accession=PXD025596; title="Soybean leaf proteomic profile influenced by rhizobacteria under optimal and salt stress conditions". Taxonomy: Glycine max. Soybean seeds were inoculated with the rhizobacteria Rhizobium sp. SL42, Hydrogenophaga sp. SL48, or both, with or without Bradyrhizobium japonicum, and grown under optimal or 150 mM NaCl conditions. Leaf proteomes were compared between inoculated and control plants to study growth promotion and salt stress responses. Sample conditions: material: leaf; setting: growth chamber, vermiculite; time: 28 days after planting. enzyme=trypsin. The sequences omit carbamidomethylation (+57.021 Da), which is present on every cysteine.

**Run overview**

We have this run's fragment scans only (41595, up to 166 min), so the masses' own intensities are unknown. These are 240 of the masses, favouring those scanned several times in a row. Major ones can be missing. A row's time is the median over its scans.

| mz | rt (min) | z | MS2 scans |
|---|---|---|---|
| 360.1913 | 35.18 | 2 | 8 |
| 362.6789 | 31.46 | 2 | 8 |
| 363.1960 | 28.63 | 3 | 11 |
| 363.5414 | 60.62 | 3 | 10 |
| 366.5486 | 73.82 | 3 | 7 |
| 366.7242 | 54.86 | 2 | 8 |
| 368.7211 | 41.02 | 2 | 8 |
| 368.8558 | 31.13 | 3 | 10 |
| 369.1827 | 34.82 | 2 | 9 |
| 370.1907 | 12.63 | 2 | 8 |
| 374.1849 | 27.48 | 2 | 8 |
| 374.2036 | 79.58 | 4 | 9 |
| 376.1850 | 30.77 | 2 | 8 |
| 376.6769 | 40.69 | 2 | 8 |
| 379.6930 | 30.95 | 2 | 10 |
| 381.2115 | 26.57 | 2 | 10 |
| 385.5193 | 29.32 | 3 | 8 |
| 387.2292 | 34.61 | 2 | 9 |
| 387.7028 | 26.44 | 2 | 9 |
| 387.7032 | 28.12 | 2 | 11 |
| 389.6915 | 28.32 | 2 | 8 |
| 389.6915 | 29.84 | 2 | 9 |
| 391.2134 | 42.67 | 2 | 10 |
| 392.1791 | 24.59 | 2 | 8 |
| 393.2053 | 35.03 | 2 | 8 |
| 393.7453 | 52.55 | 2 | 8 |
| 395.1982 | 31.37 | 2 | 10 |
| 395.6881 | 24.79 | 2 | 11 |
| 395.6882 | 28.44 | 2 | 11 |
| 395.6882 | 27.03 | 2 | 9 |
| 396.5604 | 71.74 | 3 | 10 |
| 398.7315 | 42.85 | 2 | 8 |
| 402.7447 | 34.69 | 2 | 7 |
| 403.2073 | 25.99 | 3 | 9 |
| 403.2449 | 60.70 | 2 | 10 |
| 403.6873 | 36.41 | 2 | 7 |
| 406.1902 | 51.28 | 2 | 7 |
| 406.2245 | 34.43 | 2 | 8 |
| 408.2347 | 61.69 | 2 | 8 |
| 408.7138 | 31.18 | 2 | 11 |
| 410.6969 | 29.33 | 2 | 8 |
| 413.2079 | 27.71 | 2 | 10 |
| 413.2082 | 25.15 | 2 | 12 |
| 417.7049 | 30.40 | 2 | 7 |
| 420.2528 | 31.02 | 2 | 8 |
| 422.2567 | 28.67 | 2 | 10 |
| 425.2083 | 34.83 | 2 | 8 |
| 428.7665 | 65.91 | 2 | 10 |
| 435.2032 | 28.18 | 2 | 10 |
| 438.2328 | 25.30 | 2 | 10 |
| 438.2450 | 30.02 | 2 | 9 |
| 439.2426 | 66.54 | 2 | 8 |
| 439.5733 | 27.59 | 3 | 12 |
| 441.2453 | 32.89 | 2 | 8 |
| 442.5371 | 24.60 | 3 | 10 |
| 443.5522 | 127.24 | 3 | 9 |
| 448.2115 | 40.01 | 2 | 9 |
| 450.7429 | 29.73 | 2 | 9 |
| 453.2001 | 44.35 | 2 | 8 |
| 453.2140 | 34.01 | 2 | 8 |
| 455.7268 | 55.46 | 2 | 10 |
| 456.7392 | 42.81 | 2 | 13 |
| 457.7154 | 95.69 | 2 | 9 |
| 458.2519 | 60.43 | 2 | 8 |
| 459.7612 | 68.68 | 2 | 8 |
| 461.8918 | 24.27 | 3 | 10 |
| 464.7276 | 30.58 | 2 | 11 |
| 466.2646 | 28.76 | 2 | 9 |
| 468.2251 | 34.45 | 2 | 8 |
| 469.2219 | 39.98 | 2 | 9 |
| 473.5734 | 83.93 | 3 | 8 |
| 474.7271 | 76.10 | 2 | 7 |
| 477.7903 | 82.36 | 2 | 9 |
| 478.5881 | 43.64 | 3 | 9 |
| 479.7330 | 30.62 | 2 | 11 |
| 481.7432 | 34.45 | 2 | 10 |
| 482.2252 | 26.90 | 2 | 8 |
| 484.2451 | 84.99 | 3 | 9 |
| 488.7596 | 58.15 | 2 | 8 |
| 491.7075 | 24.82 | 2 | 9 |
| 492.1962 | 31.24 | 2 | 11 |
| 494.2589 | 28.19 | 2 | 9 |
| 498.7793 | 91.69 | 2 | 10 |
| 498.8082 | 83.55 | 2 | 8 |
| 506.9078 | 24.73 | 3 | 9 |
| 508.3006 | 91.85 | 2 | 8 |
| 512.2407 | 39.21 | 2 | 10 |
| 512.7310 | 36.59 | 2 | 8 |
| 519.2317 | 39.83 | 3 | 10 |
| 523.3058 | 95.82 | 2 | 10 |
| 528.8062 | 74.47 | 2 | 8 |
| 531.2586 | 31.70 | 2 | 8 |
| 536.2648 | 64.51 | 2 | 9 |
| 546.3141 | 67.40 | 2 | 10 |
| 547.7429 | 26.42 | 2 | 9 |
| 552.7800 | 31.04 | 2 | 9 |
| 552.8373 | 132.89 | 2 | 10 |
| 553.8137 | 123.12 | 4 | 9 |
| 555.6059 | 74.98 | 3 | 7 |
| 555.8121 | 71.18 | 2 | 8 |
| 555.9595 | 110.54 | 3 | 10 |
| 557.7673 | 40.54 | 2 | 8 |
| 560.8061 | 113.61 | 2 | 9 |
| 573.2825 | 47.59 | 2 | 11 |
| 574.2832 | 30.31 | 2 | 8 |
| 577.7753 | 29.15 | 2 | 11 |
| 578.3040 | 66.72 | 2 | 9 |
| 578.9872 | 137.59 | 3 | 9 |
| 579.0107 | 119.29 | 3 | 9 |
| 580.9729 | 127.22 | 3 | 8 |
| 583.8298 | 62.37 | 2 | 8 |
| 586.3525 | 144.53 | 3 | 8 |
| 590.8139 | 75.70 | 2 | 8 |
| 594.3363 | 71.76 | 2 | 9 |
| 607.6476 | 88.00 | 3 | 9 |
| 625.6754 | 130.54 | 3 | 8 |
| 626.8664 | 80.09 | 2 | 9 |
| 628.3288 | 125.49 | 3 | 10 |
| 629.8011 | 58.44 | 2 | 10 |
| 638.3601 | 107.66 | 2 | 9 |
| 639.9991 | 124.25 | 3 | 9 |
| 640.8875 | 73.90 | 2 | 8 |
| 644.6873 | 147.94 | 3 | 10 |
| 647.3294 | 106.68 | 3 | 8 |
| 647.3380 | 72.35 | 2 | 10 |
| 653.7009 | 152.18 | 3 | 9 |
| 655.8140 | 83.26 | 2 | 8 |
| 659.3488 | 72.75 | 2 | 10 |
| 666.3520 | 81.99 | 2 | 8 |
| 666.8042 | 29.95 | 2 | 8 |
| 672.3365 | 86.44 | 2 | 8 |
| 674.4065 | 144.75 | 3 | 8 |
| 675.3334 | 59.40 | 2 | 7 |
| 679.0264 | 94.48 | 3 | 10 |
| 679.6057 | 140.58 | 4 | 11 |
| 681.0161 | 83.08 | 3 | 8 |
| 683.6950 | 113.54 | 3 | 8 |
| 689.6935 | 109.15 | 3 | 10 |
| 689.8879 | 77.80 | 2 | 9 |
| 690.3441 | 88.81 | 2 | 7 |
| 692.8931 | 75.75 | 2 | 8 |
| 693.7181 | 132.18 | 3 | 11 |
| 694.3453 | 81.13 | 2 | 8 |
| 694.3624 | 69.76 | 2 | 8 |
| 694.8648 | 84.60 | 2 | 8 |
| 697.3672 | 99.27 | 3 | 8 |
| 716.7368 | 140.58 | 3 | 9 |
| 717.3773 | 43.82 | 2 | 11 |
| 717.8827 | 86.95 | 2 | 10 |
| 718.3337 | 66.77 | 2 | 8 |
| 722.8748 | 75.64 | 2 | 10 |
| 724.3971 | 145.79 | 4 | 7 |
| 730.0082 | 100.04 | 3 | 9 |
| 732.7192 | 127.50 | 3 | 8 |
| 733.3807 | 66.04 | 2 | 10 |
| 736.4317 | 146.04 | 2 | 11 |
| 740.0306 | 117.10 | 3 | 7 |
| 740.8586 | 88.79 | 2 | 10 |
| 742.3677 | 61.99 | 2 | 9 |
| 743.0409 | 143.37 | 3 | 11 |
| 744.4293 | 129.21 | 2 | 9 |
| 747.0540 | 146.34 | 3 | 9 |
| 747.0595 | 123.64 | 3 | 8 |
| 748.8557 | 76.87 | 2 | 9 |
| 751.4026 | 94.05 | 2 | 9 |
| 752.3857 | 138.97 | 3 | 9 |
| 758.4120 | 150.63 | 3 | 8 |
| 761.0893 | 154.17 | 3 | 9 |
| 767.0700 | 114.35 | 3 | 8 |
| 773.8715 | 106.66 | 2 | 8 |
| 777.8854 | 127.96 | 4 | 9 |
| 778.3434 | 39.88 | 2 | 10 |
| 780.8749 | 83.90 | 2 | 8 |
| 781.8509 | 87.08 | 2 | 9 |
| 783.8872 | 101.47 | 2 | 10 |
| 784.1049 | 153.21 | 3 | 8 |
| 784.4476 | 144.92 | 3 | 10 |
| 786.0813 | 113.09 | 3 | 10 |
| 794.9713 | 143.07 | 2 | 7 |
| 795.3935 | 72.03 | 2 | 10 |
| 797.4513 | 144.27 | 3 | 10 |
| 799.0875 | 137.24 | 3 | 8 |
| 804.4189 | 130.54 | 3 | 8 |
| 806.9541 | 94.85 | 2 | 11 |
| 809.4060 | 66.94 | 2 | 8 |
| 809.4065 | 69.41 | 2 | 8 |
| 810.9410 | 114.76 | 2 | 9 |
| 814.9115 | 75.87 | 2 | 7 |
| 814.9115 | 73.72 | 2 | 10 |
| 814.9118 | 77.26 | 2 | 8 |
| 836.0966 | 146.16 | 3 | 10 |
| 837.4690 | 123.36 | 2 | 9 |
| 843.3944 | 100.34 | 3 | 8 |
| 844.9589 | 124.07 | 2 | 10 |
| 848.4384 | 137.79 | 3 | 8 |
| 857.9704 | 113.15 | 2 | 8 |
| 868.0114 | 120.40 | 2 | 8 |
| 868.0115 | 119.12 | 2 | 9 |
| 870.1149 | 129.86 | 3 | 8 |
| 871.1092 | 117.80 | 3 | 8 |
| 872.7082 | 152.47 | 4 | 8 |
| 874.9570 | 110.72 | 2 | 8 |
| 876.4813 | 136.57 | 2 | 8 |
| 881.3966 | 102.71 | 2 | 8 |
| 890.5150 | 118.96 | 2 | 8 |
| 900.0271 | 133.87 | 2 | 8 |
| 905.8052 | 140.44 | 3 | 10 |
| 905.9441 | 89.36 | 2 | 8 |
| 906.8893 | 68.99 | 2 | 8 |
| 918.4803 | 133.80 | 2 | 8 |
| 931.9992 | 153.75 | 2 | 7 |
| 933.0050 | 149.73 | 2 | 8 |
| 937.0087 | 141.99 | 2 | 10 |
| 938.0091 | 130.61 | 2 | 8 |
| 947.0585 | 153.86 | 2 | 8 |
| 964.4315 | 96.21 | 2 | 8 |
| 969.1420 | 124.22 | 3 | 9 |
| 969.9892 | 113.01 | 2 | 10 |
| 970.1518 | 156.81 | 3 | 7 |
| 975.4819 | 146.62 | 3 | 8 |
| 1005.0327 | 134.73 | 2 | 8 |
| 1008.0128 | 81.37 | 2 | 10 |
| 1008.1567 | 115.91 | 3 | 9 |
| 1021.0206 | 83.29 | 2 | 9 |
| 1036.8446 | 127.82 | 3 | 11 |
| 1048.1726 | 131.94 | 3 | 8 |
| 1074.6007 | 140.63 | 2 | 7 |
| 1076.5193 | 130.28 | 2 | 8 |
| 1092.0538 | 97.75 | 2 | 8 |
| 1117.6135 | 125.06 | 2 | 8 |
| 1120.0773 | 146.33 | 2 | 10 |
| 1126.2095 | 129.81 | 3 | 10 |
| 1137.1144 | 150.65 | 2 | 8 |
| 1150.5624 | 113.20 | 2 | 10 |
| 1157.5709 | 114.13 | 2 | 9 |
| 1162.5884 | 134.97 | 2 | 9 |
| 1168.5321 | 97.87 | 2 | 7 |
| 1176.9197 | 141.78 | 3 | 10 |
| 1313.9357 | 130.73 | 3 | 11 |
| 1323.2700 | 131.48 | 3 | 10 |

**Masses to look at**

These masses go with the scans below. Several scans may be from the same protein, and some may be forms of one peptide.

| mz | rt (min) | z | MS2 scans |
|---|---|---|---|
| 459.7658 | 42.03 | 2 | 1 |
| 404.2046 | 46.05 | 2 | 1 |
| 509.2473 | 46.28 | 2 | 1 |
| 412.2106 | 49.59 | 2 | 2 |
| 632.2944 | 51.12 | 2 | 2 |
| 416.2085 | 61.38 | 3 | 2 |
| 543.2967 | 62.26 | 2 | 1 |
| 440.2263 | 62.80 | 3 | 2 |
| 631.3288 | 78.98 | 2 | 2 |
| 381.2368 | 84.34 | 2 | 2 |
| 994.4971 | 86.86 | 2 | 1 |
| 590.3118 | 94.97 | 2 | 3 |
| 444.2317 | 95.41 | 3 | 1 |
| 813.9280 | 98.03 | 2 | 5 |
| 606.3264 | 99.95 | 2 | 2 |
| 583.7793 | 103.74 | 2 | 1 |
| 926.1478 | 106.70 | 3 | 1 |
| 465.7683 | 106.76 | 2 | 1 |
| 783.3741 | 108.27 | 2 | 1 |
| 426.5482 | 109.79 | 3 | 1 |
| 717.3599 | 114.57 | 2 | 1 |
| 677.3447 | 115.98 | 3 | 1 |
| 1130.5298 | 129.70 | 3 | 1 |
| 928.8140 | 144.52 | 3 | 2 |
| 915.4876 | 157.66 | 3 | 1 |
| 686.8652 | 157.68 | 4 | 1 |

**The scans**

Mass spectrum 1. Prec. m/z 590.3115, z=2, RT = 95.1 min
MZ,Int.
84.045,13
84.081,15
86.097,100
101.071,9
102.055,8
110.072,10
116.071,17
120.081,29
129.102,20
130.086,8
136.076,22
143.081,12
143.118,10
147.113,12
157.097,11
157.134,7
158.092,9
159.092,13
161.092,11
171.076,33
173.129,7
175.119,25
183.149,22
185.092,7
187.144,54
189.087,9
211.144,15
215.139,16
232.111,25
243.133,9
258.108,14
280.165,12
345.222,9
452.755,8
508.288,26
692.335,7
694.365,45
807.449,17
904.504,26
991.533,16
Annotation: 175.119 (y1 +R) | 345.222 (y3 +AV) | 508.288 (y4 +Y) | 694.365 (y5 +W) | 807.449 (y6 +L) | 904.504 (y7 +P) | 452.755 (y7^2) | 991.533 (y8 +S) | 189.087 (b2 +ST) | 158.092 (y1-17) | 171.076 (b2-18) | 258.108 (b3-18) | 161.092 (a2) | 157.097 (internal SP-28) | 183.149 (internal PL-28) | 185.092 (internal SP) | 211.144 (internal PL) | 86.097 (L/I immonium) | 136.076 (Y immonium) | 159.092 (W immonium)
Top hit: STSPLWYAVR
Confidence in the match: 99%

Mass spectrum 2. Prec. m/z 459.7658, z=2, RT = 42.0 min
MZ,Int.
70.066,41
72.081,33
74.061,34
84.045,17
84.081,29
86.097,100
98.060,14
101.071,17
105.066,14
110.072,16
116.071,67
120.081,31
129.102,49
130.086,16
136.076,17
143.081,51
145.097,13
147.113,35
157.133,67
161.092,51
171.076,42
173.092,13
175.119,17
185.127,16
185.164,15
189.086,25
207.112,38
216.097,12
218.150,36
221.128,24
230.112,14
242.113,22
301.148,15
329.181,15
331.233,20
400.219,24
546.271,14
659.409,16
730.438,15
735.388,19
Annotation: 147.113 (y1 +K) | 218.150 (y2 +A) | 331.233 (y3 +I) | 659.409 (y6 +TQV) | 730.438 (y7 +A) | 189.086 (b2 +ST) | 129.102 (y1-18) | 130.086 (y1-17) | 171.076 (b2-18) | 242.113 (b3-18) | 161.092 (a2) | 301.148 (internal ATQ) | 329.181 (internal TQV) | 400.219 (internal ATQV) | 72.081 (V immonium) | 74.061 (T immonium) | 84.045 (Q-17 immonium) | 84.081 (K-17 immonium) | 86.097 (L/I immonium) | 101.071 (Q immonium)
Top hit: STATQVIAK
Confidence in the match: 99%

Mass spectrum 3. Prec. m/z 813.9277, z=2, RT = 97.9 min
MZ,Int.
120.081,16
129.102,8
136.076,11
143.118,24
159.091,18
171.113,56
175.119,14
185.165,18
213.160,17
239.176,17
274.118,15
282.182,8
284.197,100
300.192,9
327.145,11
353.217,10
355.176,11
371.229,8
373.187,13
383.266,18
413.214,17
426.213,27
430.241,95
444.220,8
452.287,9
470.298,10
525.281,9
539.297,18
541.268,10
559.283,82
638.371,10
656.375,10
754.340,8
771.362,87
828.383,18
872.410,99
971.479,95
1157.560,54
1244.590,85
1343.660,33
Annotation: 175.119 (y1 +R) | 430.241 (y4 +PGT) | 559.283 (y5 +E) | 771.362 (y7 +PD) | 872.410 (y8 +T) | 971.479 (y9 +V) | 1157.560 (y10 +W) | 1244.590 (y11 +S) | 1343.660 (y12 +V) | 171.113 (b2 +AV) | 284.197 (b3 +I) | 383.266 (b4 +V) | 470.298 (b5 +S) | 656.375 (b6 +W) | 413.214 (y4-17) | 541.268 (y5-18) | 754.340 (y7-17) | 452.287 (b5-18) | 638.371 (b6-18) | 143.118 (a2) | 185.165 (internal VI-28) | 213.160 (internal VI) | 274.118 (internal SW) | 282.182 (internal IVS-18) | 300.192 (internal IVS) | 355.176 (internal VSW-18) | 373.187 (internal VSW) | 159.091 (W immonium)
Top hit: AVIVSWVTPDEPGTR
Confidence in the match: 99%

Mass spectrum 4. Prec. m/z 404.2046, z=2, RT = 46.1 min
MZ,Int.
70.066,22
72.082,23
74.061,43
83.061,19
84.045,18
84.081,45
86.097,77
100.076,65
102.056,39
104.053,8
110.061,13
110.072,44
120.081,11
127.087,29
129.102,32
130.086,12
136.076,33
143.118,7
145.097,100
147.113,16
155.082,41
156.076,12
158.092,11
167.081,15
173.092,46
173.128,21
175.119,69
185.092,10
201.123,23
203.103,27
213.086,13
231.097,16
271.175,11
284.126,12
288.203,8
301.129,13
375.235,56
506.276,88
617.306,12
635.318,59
Annotation: 175.119 (y1 +R) | 288.203 (y2 +I) | 375.235 (y3 +S) | 506.276 (y4 +M) | 635.318 (y5 +E) | 173.092 (b2 +AT) | 158.092 (y1-17) | 271.175 (y2-17) | 617.306 (y5-18) | 155.082 (b2-18) | 284.126 (b3-18) | 145.097 (a2) | 173.128 (internal SI-28) | 201.123 (internal SI) | 203.103 (internal TE-28) | 213.086 (internal TE-18) | 231.097 (internal TE) | 74.061 (T immonium) | 84.045 (E-18 immonium) | 86.097 (L/I immonium) | 102.056 (E immonium) | 104.053 (M immonium)
Top hit: ATEMSIR
Confidence in the match: 99%

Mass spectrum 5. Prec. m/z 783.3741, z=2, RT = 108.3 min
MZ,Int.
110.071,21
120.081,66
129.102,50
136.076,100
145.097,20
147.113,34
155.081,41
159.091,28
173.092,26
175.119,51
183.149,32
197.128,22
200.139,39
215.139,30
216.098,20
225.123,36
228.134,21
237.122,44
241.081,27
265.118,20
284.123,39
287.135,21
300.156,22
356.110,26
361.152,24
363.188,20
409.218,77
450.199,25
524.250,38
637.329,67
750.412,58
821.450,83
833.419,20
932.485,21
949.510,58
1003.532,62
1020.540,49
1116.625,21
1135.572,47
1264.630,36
Annotation: 175.119 (y1 +R) | 409.218 (y3 +SF) | 524.250 (y4 +D) | 637.329 (y5 +I) | 750.412 (y6 +I) | 821.450 (y7 +A) | 949.510 (y8 +Q) | 1020.540 (y9 +A) | 1135.572 (y10 +D) | 173.092 (b2 +AT) | 932.485 (y8-17) | 155.081 (b2-18) | 284.123 (b3-18) | 145.097 (a2) | 120.081 (F immonium)
Top hit: ATEEDAQAIIDSFR
Confidence in the match: 99%
Looks chimeric with: YTNALGLELDLTDK (2+), giving 147.113 (y1) | 265.118 (b2) | 363.188 (y3) | 450.199 (b4) | 833.419 (y7) | 1003.532 (y9)

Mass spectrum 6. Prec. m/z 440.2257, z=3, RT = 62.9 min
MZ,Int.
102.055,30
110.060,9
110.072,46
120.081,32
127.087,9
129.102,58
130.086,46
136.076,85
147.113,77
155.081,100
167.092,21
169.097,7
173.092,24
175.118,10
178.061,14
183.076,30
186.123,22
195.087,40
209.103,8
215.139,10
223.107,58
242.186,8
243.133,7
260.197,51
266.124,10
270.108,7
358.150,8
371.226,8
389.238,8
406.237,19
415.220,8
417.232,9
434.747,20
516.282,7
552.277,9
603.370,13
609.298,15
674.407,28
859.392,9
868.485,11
Annotation: 147.113 (y1 +K) | 260.197 (y2 +I) | 389.238 (y3 +E) | 603.370 (y5 +TL) | 674.407 (y6 +A) | 406.237 (y7^2 +H) | 868.485 (y8 +G) | 434.747 (y8^2) | 516.282 (y9^2 +Y) | 129.102 (y1-18) | 130.086 (y1-17) | 242.186 (y2-18) | 371.226 (y3-18) | 183.076 (b2-18) | 270.108 (b3-18) | 102.055 (a1) | 173.092 (a2) | 167.092 (internal GH-28) | 195.087 (internal GH) | 209.103 (internal HA) | 215.139 (internal TL) | 243.133 (internal LE) | 266.124 (internal GHA) | 358.150 (internal YGH) | 415.220 (internal ATLE) | 110.072 (H immonium) | 136.076 (Y immonium)
Top hit: EASYGHATLEIK
Confidence in the match: 99%

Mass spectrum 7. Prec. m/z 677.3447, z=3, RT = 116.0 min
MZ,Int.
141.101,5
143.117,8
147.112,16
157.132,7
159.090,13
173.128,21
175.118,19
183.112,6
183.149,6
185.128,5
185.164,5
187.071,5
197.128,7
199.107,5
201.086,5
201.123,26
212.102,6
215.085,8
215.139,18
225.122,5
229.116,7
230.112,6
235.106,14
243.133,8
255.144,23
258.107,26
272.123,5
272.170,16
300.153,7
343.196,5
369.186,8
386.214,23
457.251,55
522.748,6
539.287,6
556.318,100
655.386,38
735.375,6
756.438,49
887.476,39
Annotation: 175.118 (y1 +R) | 272.170 (y2 +P) | 386.214 (y3 +N) | 457.251 (y4 +A) | 556.318 (y5 +V) | 655.386 (y6 +V) | 756.438 (y7 +T) | 887.476 (y8 +M) | 258.107 (b3 +AGE) | 255.144 (y2-17) | 369.186 (y3-17) | 539.287 (y5-17) | 230.112 (a3) | 173.128 (internal LS-28) | 183.112 (internal LS-18) | 187.071 (internal GE) | 201.086 (internal AE) | 201.123 (internal LS) | 212.102 (internal NP) | 215.139 (internal EL-28) | 225.122 (internal EL-18) | 229.116 (internal LD) | 243.133 (internal EL) | 272.123 (internal AAE) | 300.153 (internal GEL) | 343.196 (internal LSAA)
Top hit: AGELSAAELDSVMTVVANPR
Confidence in the match: 90%

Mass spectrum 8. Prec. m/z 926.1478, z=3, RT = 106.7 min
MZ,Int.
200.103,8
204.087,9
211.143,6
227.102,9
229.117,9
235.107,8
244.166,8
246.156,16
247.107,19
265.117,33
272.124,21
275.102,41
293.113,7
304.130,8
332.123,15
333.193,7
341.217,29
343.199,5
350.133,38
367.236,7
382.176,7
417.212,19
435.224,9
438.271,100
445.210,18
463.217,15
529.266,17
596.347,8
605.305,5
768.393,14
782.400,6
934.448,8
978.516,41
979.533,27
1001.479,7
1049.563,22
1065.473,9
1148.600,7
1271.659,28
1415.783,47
Annotation: 244.166 (y2 +PK) | 341.217 (y3 +P) | 438.271 (y4 +P) | 596.347 (y6 +AS) | 768.393 (y8 +GD) | 978.516 (y10 +PI) | 1049.563 (y11 +A) | 1415.783 (y15) | 293.113 (b2 +EY) | 350.133 (b3 +G) | 463.217 (b4 +L) | 1148.600 (y24-18^2) | 275.102 (b2-18) | 332.123 (b3-18) | 445.210 (b4-18) | 265.117 (a2) | 435.224 (a4) | 211.143 (internal PI) | 229.117 (internal ID) | 272.124 (internal VDG) | 367.236 (internal PGLV)
Top hit: EYGLVDGVIDDGKPGLVAPIGDASPPPK
Confidence in the match: 90%

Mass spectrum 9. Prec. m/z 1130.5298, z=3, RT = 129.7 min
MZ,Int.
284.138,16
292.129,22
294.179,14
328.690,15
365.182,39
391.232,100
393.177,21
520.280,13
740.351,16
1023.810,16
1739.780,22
Annotation: 294.179 (y2 +FK) | 391.232 (y3 +P) | 520.280 (y4 +E) | 393.177 (b4) | 365.182 (a4) | 284.138 (internal PW) | 292.129 (internal YQ)
Top hit: SAAYQPWMWNVGNHEVEFLPEVGEVEPFK
Confidence in the match: 60%
Other possibilities: another sequence or form 40%

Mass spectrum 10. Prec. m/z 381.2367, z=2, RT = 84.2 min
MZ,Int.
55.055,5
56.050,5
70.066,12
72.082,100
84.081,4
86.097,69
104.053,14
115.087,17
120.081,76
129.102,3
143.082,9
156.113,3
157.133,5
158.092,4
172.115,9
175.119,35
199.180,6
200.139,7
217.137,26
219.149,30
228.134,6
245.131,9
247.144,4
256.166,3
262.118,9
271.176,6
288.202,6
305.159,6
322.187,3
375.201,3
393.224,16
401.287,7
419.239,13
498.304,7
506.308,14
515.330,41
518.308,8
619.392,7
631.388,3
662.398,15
Annotation: 175.119 (y1 +R) | 322.187 (y2 +F) | 393.224 (y3 +A) | 506.308 (y4 +L) | 619.392 (y5 +L) | 143.082 (b2 +AA) | 256.166 (b3 +L) | 158.092 (y1-17) | 305.159 (y2-17) | 115.087 (a2) | 86.097 (L/I immonium) | 120.081 (F immonium)
Top hit: AALLAFR
Confidence in the match: 98%

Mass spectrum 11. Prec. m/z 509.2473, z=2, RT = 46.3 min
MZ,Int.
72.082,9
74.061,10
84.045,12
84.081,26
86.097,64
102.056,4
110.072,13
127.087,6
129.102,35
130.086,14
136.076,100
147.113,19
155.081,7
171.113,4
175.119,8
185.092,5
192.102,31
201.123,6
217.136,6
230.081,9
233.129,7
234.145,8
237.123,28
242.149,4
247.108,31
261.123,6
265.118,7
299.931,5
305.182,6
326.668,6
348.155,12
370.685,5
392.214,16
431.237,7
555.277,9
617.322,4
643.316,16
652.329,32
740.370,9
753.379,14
Annotation: 147.113 (y1 +K) | 234.145 (y2 +S) | 305.182 (y3 +A) | 392.214 (y4 +S) | 555.277 (y5 +Y) | 652.329 (y6 +P) | 326.668 (y6^2) | 753.379 (y7 +T) | 265.118 (b2 +YT) | 129.102 (y1-18) | 130.086 (y1-17) | 247.108 (b2-18) | 348.155 (b3-18) | 237.123 (a2) | 233.129 (internal PY-28) | 261.123 (internal PY) | 74.061 (T immonium) | 84.081 (K-17 immonium) | 136.076 (Y immonium)
Top hit: YTTPYSASK
Confidence in the match: 99%

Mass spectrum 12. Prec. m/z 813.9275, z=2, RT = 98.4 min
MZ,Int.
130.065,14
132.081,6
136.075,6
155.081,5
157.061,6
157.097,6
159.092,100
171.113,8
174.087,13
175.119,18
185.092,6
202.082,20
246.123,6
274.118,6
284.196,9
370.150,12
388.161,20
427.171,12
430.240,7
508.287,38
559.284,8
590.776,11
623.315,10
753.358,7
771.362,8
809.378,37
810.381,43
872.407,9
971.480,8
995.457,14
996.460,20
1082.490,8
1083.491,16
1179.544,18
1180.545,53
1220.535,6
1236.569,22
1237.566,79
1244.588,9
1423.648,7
Same precursor as scan 3 and at about the same time. Recurring here: scan 3's b3, y1, y4, y5, y7, y8, y9 and y11.
Annotation: 175.119 (y1 +R) | 430.240 (y4 +PGT) | 559.284 (y5 +E) | 771.362 (y7 +PD) | 872.407 (y8 +T) | 971.480 (y9 +V) | 1244.588 (y11 +SW) | 171.113 (b2 +AV) | 284.196 (b3 +I) | 753.358 (y7-18) | 159.092 (W immonium)
Top hit: AVIVSWVTPDEPGTR
Confidence in the match: 99%
Looks chimeric with: NSWGPSWGEDGYIR (2+), giving 202.082 (b2) | 388.161 (b3) | 508.287 (y4) | 623.315 (y5) | 809.378 (y7) | 995.457 (y8) | 1082.490 (y9) | 1179.544 (y10) | 1236.569 (y11)

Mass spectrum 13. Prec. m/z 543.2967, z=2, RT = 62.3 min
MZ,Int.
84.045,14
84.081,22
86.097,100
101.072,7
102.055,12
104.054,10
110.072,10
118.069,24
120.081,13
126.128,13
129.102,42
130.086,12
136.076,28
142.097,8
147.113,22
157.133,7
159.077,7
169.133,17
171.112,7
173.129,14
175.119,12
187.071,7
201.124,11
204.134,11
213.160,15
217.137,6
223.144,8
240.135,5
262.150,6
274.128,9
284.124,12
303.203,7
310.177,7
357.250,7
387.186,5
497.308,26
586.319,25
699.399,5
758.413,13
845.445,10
Annotation: 147.113 (y1 +K) | 204.134 (y2 +G) | 303.203 (y3 +V) | 586.319 (y6 +PAD) | 699.399 (y7 +I) | 201.124 (b2 +LS) | 387.186 (b4 +GE) | 129.102 (y1-18) | 130.086 (y1-17) | 240.135 (b3-18) | 173.129 (a2) | 284.124 (internal PAD) | 84.045 (E-18 immonium) | 84.081 (K-17 immonium) | 86.097 (L/I immonium) | 102.055 (E immonium)
Top hit: LSGEIPADVGK
Confidence in the match: 99%

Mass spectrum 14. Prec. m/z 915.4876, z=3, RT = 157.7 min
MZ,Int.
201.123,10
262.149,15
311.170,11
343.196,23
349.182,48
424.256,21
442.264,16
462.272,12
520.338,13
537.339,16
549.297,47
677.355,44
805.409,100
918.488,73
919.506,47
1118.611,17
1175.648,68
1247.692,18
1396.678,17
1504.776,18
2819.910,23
Annotation: 262.149 (y2 +SR) | 349.182 (y3 +S) | 462.272 (y4 +L) | 549.297 (y5 +S) | 677.355 (y6 +Q) | 805.409 (y7 +Q) | 918.488 (y8 +I) | 1118.611 (y10 +SL) | 1175.648 (y11 +G) | 1504.776 (y15) | 343.196 (b4) | 442.264 (b5 +V) | 424.256 (b5-18) | 537.339 (b6-18) | 201.123 (internal SL)
Top hit: TAIGVLGDLADTLGSNAGSLIQQSLSSR
Confidence in the match: 90%

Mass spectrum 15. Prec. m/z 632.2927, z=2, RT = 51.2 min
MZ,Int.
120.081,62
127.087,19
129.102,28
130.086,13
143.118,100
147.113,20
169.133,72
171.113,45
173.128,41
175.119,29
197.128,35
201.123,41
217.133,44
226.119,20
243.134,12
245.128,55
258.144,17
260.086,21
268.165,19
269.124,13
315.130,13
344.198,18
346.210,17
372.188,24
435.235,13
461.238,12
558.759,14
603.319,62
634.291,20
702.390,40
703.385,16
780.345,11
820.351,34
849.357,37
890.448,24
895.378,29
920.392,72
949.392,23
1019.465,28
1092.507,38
Annotation: 147.113 (y1 +K) | 346.210 (y3 +AQ) | 461.238 (y4 +D) | 849.357 (y8) | 920.392 (y9 +A) | 1019.465 (y10 +V) | 558.759 (y11^2 +P) | 245.128 (b2 +FP) | 344.198 (b3 +V) | 129.102 (y1-18) | 130.086 (y1-17) | 258.144 (y2-17) | 217.133 (a2) | 268.165 (internal PVA) | 315.130 (internal DAQ) | 120.081 (F immonium)
Top hit: FPVAGSEDDAQK
Confidence in the match: 90%
Looks chimeric with: AVSDGMVGQTAAR (2+), giving 171.113 (b2) | 175.119 (y1) | 603.319 (y6) | 702.390 (y7) | 890.448 (y9) | 1092.507 (y11)

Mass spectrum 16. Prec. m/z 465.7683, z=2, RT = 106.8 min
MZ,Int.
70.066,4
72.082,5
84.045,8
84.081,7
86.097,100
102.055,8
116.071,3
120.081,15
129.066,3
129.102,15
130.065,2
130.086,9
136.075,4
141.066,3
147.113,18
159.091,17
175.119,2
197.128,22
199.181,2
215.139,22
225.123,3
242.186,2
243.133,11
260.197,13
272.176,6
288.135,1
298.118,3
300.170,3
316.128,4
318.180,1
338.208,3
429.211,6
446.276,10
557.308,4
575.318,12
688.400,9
Annotation: 147.113 (y1 +K) | 260.197 (y2 +L) | 446.276 (y3 +W) | 575.318 (y4 +E) | 688.400 (y5 +L) | 243.133 (b2 +EL) | 129.102 (y1-18) | 130.086 (y1-17) | 242.186 (y2-18) | 557.308 (y4-18) | 225.123 (b2-18) | 338.208 (b3-18) | 102.055 (a1) | 215.139 (a2) | 272.176 (internal WL-28) | 288.135 (internal EW-28) | 298.118 (internal EW-18) | 300.170 (internal WL) | 316.128 (internal EW) | 429.211 (internal LEW) | 84.045 (E-18 immonium) | 84.081 (K-17 immonium) | 86.097 (L/I immonium) | 159.091 (W immonium)
Top hit: ELLEWLK
Confidence in the match: 99%

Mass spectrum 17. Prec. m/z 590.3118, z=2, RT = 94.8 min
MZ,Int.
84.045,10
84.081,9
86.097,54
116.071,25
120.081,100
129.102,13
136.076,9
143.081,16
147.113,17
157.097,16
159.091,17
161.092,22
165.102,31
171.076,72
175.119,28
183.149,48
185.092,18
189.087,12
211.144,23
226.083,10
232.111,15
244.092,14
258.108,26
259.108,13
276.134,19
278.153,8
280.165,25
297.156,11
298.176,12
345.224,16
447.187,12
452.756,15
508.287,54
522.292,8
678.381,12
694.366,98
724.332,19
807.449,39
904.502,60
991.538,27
Same precursor as scan 1 and at about the same time. Recurring here: that scan's y1, y3, y4, y5, y6, y7, y7^2 and y8.
Annotation: 175.119 (y1 +R) | 345.224 (y3 +AV) | 508.287 (y4 +Y) | 694.366 (y5 +W) | 807.449 (y6 +L) | 904.502 (y7 +P) | 452.756 (y7^2) | 991.538 (y8 +S) | 189.087 (b2 +ST) | 171.076 (b2-18) | 258.108 (b3-18) | 161.092 (a2) | 157.097 (internal SP-28) | 183.149 (internal PL-28) | 185.092 (internal SP) | 211.144 (internal PL) | 280.165 (internal SPL-18) | 298.176 (internal SPL) | 86.097 (L/I immonium) | 136.076 (Y immonium) | 159.091 (W immonium)
Top hit: STSPLWYAVR
Confidence in the match: 99%

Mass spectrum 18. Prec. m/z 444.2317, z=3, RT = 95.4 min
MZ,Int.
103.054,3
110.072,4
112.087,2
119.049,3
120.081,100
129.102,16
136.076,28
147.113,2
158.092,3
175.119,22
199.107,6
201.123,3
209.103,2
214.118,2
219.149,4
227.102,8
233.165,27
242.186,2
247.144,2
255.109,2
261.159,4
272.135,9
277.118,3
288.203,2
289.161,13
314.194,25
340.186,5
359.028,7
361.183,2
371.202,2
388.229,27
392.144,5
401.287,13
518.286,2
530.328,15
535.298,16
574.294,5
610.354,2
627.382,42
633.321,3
Annotation: 175.119 (y1 +R) | 289.161 (y2 +N) | 388.229 (y3 +V) | 535.298 (y4 +F) | 242.186 (b2 +LK) | 633.321 (b5 +FED) | 158.092 (y1-17) | 272.135 (y2-17) | 371.202 (y3-17) | 214.118 (internal VN) | 219.149 (internal FV-28) | 247.144 (internal FV) | 277.118 (internal FE) | 392.144 (internal FED) | 112.087 (R-17 immonium) | 120.081 (F immonium) | 136.076 (Y immonium)
Top hit: LKFEDYFVNR
Confidence in the match: 99%

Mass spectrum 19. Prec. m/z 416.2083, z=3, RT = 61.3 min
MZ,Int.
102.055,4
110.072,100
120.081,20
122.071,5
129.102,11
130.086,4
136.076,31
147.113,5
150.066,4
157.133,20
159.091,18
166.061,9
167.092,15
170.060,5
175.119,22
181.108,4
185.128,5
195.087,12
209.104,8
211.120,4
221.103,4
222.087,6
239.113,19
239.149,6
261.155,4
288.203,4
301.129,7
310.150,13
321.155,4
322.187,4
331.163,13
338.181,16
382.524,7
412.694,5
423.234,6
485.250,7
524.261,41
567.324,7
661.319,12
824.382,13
Annotation: 175.119 (y1 +R) | 338.181 (y2 +Y) | 524.261 (y3 +W) | 661.319 (y4 +H) | 331.163 (y4^2) | 824.382 (y5 +Y) | 412.694 (y5^2) | 382.524 (y8^3 +HAI) | 239.113 (b2 +TH) | 310.150 (b3 +A) | 423.234 (b4 +I) | 321.155 (y2-17) | 221.103 (b2-18) | 211.120 (a2) | 157.133 (internal AI-28) | 181.108 (internal HA-28) | 185.128 (internal AI) | 209.104 (internal HA) | 301.129 (internal YH) | 322.187 (internal HAI) | 485.250 (internal HAIY) | 110.072 (H immonium) | 136.076 (Y immonium) | 159.091 (W immonium)
Top hit: THAIYHWYR
Confidence in the match: 99%

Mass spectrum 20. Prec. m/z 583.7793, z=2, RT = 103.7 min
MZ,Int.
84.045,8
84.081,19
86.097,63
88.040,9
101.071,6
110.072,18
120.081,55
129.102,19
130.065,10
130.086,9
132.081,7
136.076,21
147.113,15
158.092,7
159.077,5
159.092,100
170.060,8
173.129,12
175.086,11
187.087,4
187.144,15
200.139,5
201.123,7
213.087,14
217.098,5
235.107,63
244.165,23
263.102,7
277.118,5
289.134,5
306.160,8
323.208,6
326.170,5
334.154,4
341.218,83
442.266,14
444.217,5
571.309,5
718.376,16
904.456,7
Annotation: 147.113 (y1 +K) | 244.165 (y2 +P) | 341.218 (y3 +P) | 442.266 (y4 +T) | 571.309 (y5 +E) | 718.376 (y6 +F) | 904.456 (y7 +W) | 263.102 (b2 +DF) | 129.102 (y1-18) | 130.086 (y1-17) | 323.208 (y3-18) | 444.217 (y7-17^2) | 88.040 (a1) | 235.107 (a2) | 277.118 (internal FE) | 306.160 (internal FW-28) | 334.154 (internal FW) | 84.045 (E-18 immonium) | 84.081 (K-17 immonium) | 120.081 (F immonium) | 159.092 (W immonium)
Top hit: DFWFETPPK
Confidence in the match: 99%

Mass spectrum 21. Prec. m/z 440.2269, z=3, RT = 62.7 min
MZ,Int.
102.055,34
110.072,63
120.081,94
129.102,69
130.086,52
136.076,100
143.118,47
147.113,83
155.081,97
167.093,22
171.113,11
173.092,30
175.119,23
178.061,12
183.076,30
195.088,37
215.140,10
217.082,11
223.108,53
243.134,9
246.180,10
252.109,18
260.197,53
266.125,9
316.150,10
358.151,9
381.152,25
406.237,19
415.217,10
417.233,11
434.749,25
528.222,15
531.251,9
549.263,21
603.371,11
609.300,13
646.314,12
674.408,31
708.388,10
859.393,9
Same precursor as scan 6 and at about the same time. Shared peaks include scan 6's y1, y2, y5, y6, y7^2 and y8^2.
Annotation: 147.113 (y1 +K) | 260.197 (y2 +I) | 603.371 (y5 +TLE) | 674.408 (y6 +A) | 406.237 (y7^2 +H) | 434.749 (y8^2 +G) | 129.102 (y1-18) | 130.086 (y1-17) | 183.076 (b2-18) | 102.055 (a1) | 173.092 (a2) | 167.093 (internal GH-28) | 195.088 (internal GH) | 215.140 (internal TL) | 243.134 (internal LE) | 266.125 (internal GHA) | 358.151 (internal YGH) | 415.217 (internal ATLE) | 110.072 (H immonium) | 136.076 (Y immonium)
Top hit: EASYGHATLEIK
Confidence in the match: 99%

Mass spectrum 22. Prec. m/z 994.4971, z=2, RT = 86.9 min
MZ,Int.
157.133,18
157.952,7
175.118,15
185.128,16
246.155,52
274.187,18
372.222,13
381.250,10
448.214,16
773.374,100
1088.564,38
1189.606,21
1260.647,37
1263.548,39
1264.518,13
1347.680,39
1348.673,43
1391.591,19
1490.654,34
Annotation: 175.118 (y1 +R) | 274.187 (y2 +V) | 1391.591 (y13) | 1490.654 (y14 +V) | 381.250 (b4-18)
Top hit: ILTAVVQGMNASEGNNDVR
Confidence in the match: 90%

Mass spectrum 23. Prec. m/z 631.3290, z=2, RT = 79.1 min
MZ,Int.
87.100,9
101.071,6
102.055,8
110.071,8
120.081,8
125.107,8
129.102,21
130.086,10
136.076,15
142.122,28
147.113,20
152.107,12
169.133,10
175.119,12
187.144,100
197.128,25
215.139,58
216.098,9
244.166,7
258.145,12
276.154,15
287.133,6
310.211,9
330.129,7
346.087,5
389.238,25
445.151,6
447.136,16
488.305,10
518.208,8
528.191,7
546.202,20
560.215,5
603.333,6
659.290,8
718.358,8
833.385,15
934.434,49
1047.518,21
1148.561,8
Annotation: 147.113 (y1 +K) | 276.154 (y2 +E) | 389.238 (y3 +I) | 488.305 (y4 +V) | 603.333 (y5 +D) | 718.358 (y6 +D) | 833.385 (y7 +D) | 934.434 (y8 +T) | 1047.518 (y9 +I) | 1148.561 (y10 +T) | 215.139 (b2 +LT) | 129.102 (y1-18) | 130.086 (y1-17) | 258.145 (y2-18) | 197.128 (b2-18) | 310.211 (b3-18) | 187.144 (a2) | 330.129 (internal DDV) | 346.087 (internal DDD) | 447.136 (internal TDDD) | 102.055 (E immonium)
Top hit: LTITDDDVIEK
Confidence in the match: 99%

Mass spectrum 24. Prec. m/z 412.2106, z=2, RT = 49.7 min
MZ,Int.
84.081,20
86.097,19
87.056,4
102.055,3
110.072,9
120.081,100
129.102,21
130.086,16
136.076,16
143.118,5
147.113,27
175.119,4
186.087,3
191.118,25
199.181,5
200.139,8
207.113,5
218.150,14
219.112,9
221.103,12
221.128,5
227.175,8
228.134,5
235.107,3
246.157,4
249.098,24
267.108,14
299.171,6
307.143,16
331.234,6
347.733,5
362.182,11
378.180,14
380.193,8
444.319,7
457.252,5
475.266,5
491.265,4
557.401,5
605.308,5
Annotation: 147.113 (y1 +K) | 307.143 (y2 +C) | 378.180 (y3 +A) | 491.265 (y4 +I) | 605.308 (y5 +N) | 219.112 (b2 +FA) | 129.102 (y1-18) | 130.086 (y1-17) | 191.118 (a2) | 186.087 (internal AN) | 200.139 (internal NI-28) | 228.134 (internal NI) | 299.171 (internal ANI) | 84.081 (K-17 immonium) | 86.097 (L/I immonium) | 87.056 (N immonium) | 120.081 (F immonium)
Top hit: FANIACK
Confidence in the match: 99%
Looks chimeric with: EHILLAK (2+), giving 218.150 (y2) | 267.108 (b2) | 331.234 (y3) | 380.193 (b3) | 444.319 (y4) | 557.401 (y5)

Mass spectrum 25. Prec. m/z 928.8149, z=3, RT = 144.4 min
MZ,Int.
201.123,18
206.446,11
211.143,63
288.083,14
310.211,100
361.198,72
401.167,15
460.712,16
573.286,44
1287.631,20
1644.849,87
Annotation: 361.198 (y2 +WR) | 573.286 (y4 +PD) | 1287.631 (y10) | 1644.849 (y13 +PFI) | 201.123 (b2 +TV) | 211.143 (internal PL) | 288.083 (internal GDD) | 310.211 (internal IVP) | 401.167 (internal GDDI)
Top hit: TVGDDIVPLVMPFIEENITKPDWR
Confidence in the match: 60%
Other possibilities: another sequence or form 40%

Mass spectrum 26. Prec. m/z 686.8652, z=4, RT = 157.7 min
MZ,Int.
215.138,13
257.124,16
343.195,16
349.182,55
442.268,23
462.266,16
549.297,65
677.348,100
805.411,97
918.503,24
Same neutral mass as scan 14, in a different charge state and at about the same time. Recurring here: scan 14's b4, b5, y3, y4, y5, y6, y7 and y8.
Annotation: 349.182 (y3 +SSR) | 462.266 (y4 +L) | 549.297 (y5 +S) | 677.348 (y6 +Q) | 805.411 (y7 +Q) | 918.503 (y8 +I) | 343.195 (b4) | 442.268 (b5 +V) | 215.138 (internal TL) | 257.124 (internal QQ)
Top hit: TAIGVLGDLADTLGSNAGSLIQQSLSSR
Confidence in the match: 90%

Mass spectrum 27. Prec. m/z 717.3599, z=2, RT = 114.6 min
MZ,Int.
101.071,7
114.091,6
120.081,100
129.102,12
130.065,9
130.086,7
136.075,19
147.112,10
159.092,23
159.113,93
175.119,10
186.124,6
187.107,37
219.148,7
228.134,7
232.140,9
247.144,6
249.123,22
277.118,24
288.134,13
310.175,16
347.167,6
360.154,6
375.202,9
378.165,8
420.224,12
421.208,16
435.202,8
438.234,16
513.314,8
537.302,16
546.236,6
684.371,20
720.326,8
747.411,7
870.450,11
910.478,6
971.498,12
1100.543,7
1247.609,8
Annotation: 147.112 (y1 +K) | 310.175 (y2 +Y) | 438.234 (y3 +Q) | 537.302 (y4 +V) | 684.371 (y5 +F) | 870.450 (y6 +W) | 971.498 (y7 +T) | 1100.543 (y8 +E) | 1247.609 (y9 +F) | 187.107 (b2 +SV) | 129.102 (y1-18) | 130.086 (y1-17) | 420.224 (y3-18) | 421.208 (y3-17) | 159.113 (a2) | 219.148 (internal VF-28) | 228.134 (internal VQ) | 247.144 (internal VF) | 249.123 (internal FE-28) | 277.118 (internal FE) | 288.134 (internal TW) | 360.154 (internal FET-18) | 375.202 (internal FVQ) | 378.165 (internal FET) | 435.202 (internal TWF) | 101.071 (Q immonium) | 120.081 (F immonium) | 136.075 (Y immonium) | 159.092 (W immonium)
Top hit: SVFETWFVQYK
Confidence in the match: 99%

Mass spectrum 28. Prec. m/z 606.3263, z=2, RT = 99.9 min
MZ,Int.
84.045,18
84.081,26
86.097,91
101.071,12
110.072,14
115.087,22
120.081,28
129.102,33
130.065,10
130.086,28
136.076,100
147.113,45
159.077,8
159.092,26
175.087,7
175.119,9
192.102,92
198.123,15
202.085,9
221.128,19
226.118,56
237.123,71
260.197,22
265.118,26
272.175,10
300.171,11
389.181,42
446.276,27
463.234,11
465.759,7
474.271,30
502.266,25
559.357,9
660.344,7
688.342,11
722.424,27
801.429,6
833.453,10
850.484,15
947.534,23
Annotation: 147.113 (y1 +K) | 260.197 (y2 +L) | 446.276 (y3 +W) | 559.357 (y4 +I) | 722.424 (y5 +Y) | 850.484 (y6 +Q) | 947.534 (y7 +P) | 474.271 (y7^2) | 265.118 (b2 +YT) | 129.102 (y1-18) | 130.086 (y1-17) | 833.453 (y6-17) | 465.759 (y7-17^2) | 237.123 (a2) | 198.123 (internal PQ-28) | 226.118 (internal PQ) | 272.175 (internal IW-28) | 300.171 (internal IW) | 389.181 (internal PQY) | 463.234 (internal YIW) | 502.266 (internal PQYI) | 688.342 (internal PQYIW) | 801.429 (internal PQYIWL) | 84.045 (Q-17 immonium) | 84.081 (K-17 immonium) | 86.097 (L/I immonium) | 101.071 (Q immonium) | 136.076 (Y immonium) | 159.092 (W immonium)
Top hit: YTPQYIWLK
Confidence in the match: 99%

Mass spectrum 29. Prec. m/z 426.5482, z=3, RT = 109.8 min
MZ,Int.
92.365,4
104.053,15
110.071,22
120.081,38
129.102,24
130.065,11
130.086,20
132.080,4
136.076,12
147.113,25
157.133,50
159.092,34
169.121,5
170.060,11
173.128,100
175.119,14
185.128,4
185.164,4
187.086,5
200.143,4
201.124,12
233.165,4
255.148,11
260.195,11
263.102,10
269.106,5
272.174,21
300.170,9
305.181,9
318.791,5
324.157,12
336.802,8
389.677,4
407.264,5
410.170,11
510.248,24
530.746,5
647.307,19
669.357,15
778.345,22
Annotation: 175.119 (y1 +R) | 510.248 (y4 +GMF) | 647.307 (y5 +H) | 324.157 (y5^2) | 778.345 (y6 +M) | 389.677 (y6^2) | 201.124 (b2 +SL) | 530.746 (y8-17^2) | 173.128 (a2) | 269.106 (internal MH) | 272.174 (internal LW-28) | 300.170 (internal LW) | 104.053 (M immonium) | 110.071 (H immonium) | 120.081 (F immonium) | 159.092 (W immonium)
Top hit: SLWLMHGMFR
Confidence in the match: 99%

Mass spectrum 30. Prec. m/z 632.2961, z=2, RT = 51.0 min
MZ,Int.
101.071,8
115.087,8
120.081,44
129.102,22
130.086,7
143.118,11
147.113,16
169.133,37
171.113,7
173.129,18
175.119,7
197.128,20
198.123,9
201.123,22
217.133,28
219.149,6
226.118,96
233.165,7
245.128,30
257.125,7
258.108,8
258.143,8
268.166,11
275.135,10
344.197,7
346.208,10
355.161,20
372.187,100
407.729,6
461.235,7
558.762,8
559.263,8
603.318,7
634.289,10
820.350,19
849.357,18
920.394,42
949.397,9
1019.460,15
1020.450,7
The same precursor as scan 15 and at about the same time. The peaks in common include that scan's b3, y1, y3, y4, y8, y9, y10 and y11^2.
Annotation: 147.113 (y1 +K) | 346.208 (y3 +AQ) | 461.235 (y4 +D) | 849.357 (y8) | 920.394 (y9 +A) | 1019.460 (y10 +V) | 558.762 (y11^2 +P) | 245.128 (b2 +FP) | 344.197 (b3 +V) | 129.102 (y1-18) | 130.086 (y1-17) | 258.143 (y2-17) | 217.133 (a2) | 268.166 (internal PVA) | 101.071 (Q immonium) | 120.081 (F immonium) | 559.263 (y11^2+i)
Top hit: FPVAGSEDDAQK
Confidence in the match: 99%

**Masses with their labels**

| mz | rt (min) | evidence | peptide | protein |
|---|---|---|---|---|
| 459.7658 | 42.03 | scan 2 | STATQVIAK | Importin N-terminal domain-containing protein (I1KAV1) |
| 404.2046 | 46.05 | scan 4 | ATEMSIR | ATP-dependent Clp protease proteolytic subunit (I1N579) |
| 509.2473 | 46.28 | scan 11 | YTTPYSASK | PAP25 |
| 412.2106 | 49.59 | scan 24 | FANIACK | 40S ribosomal protein S18 (C6T048) |
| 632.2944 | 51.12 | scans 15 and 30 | FPVAGSEDDAQK | E1 ubiquitin-activating enzyme (A0A0R0GFI8) |
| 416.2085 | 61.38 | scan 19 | THAIYHWYR | PAP25 |
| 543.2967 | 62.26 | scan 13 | LSGEIPADVGK | Leucine-rich repeat-containing N-terminal plant-type domain-containing protein (K7L6W0) |
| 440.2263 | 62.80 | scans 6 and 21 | EASYGHATLEIK | PAP25 |
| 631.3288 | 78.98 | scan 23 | LTITDDDVIEK | E1 ubiquitin-activating enzyme (A0A0R0GFI8) |
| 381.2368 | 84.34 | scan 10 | AALLAFR | Leucine-rich repeat-containing N-terminal plant-type domain-containing protein (K7L6W0) |
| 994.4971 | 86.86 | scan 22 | ILTAVVQGMNASEGNNDVR | Importin N-terminal domain-containing protein (I1KAV1) |
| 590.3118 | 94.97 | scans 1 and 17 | STSPLWYAVR | PAP25 |
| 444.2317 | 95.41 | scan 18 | LKFEDYFVNR | a variant or close relative of E1 ubiquitin-activating enzyme (A0A0R0GFI8) |
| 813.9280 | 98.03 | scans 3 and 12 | AVIVSWVTPDEPGTR | PAP25 |
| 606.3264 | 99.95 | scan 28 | YTPQYIWLK | PAP25 |
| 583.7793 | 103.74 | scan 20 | DFWFETPPK | PAP25 |
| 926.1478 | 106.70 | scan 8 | EYGLVDGVIDDGKPGLVAPIGDASPPPK | ATP-dependent Clp protease proteolytic subunit (I1N579) |
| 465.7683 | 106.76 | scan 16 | ELLEWLK | E1 ubiquitin-activating enzyme (A0A0R0GFI8) |
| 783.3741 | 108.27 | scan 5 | ATEEDAQAIIDSFR | Phosphoinositide phospholipase C (Q43443) |
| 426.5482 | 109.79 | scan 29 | SLWLMHGMFR | Phosphoinositide phospholipase C (Q43443) |
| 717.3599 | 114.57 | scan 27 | SVFETWFVQYK | PAP25 |
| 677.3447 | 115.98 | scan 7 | AGELSAAELDSVMTVVANPR | 40S ribosomal protein S18 (C6T048) |
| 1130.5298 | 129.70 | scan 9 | SAAYQPWMWNVGNHEVEFLPEVGEVEPFK (uncertain) | PAP25, if the peptide is right |
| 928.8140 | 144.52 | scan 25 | TVGDDIVPLVMPFIEENITKPDWR (uncertain) | Importin N-terminal domain-containing protein (I1KAV1), if the peptide is right |
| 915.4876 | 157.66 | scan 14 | TAIGVLGDLADTLGSNAGSLIQQSLSSR | Importin N-terminal domain-containing protein (I1KAV1) |
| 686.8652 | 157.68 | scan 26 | TAIGVLGDLADTLGSNAGSLIQQSLSSR | Importin N-terminal domain-containing protein (I1KAV1) |

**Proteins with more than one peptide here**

- Scans 1, 3, 6, 11, 12, 17, 19, 20, 21, 27 and 28: 8 peptides of Purple acid phosphatase (PAP25, I1LZT0). These scans cover residues 74-88, 146-154, 255-273, 291-299, 337-347, 416-427 and 430-438 of its 475 residues. Scan 9 may belong here too.
- Scans 2, 14, 22 and 26: 3 peptides of Importin N-terminal domain-containing protein (LOC100785130, I1KAV1). These scans cover residues 110-118, 175-193 and 813-840 of its 871 residues. Scan 25 may belong here too.
- Scans 4 and 8: 2 peptides of ATP-dependent Clp protease proteolytic subunit (LOC100795295, I1N579). These scans cover residues 194-200 and 243-270 of its 322 residues.
- Scans 5 and 29: 2 peptides of Phosphoinositide phospholipase C (LOC547864, Q43443). These scans cover residues 59-72 and 426-435 of its 600 residues.
- Scans 7 and 24: 2 peptides of 40S ribosomal protein S18 (LOC100500087, C6T048). These scans cover residues 40-46 and 56-75 of its 152 residues.
- Scans 10 and 13: 2 peptides of Leucine-rich repeat-containing N-terminal plant-type domain-containing protein (GLYMA_08G152800, K7L6W0). These scans cover residues 30-36 and 134-144 of its 358 residues.
- Scans 15, 16, 18, 23 and 30: 4 peptides of E1 ubiquitin-activating enzyme (LOC100799433, A0A0R0GFI8) or of its close relatives.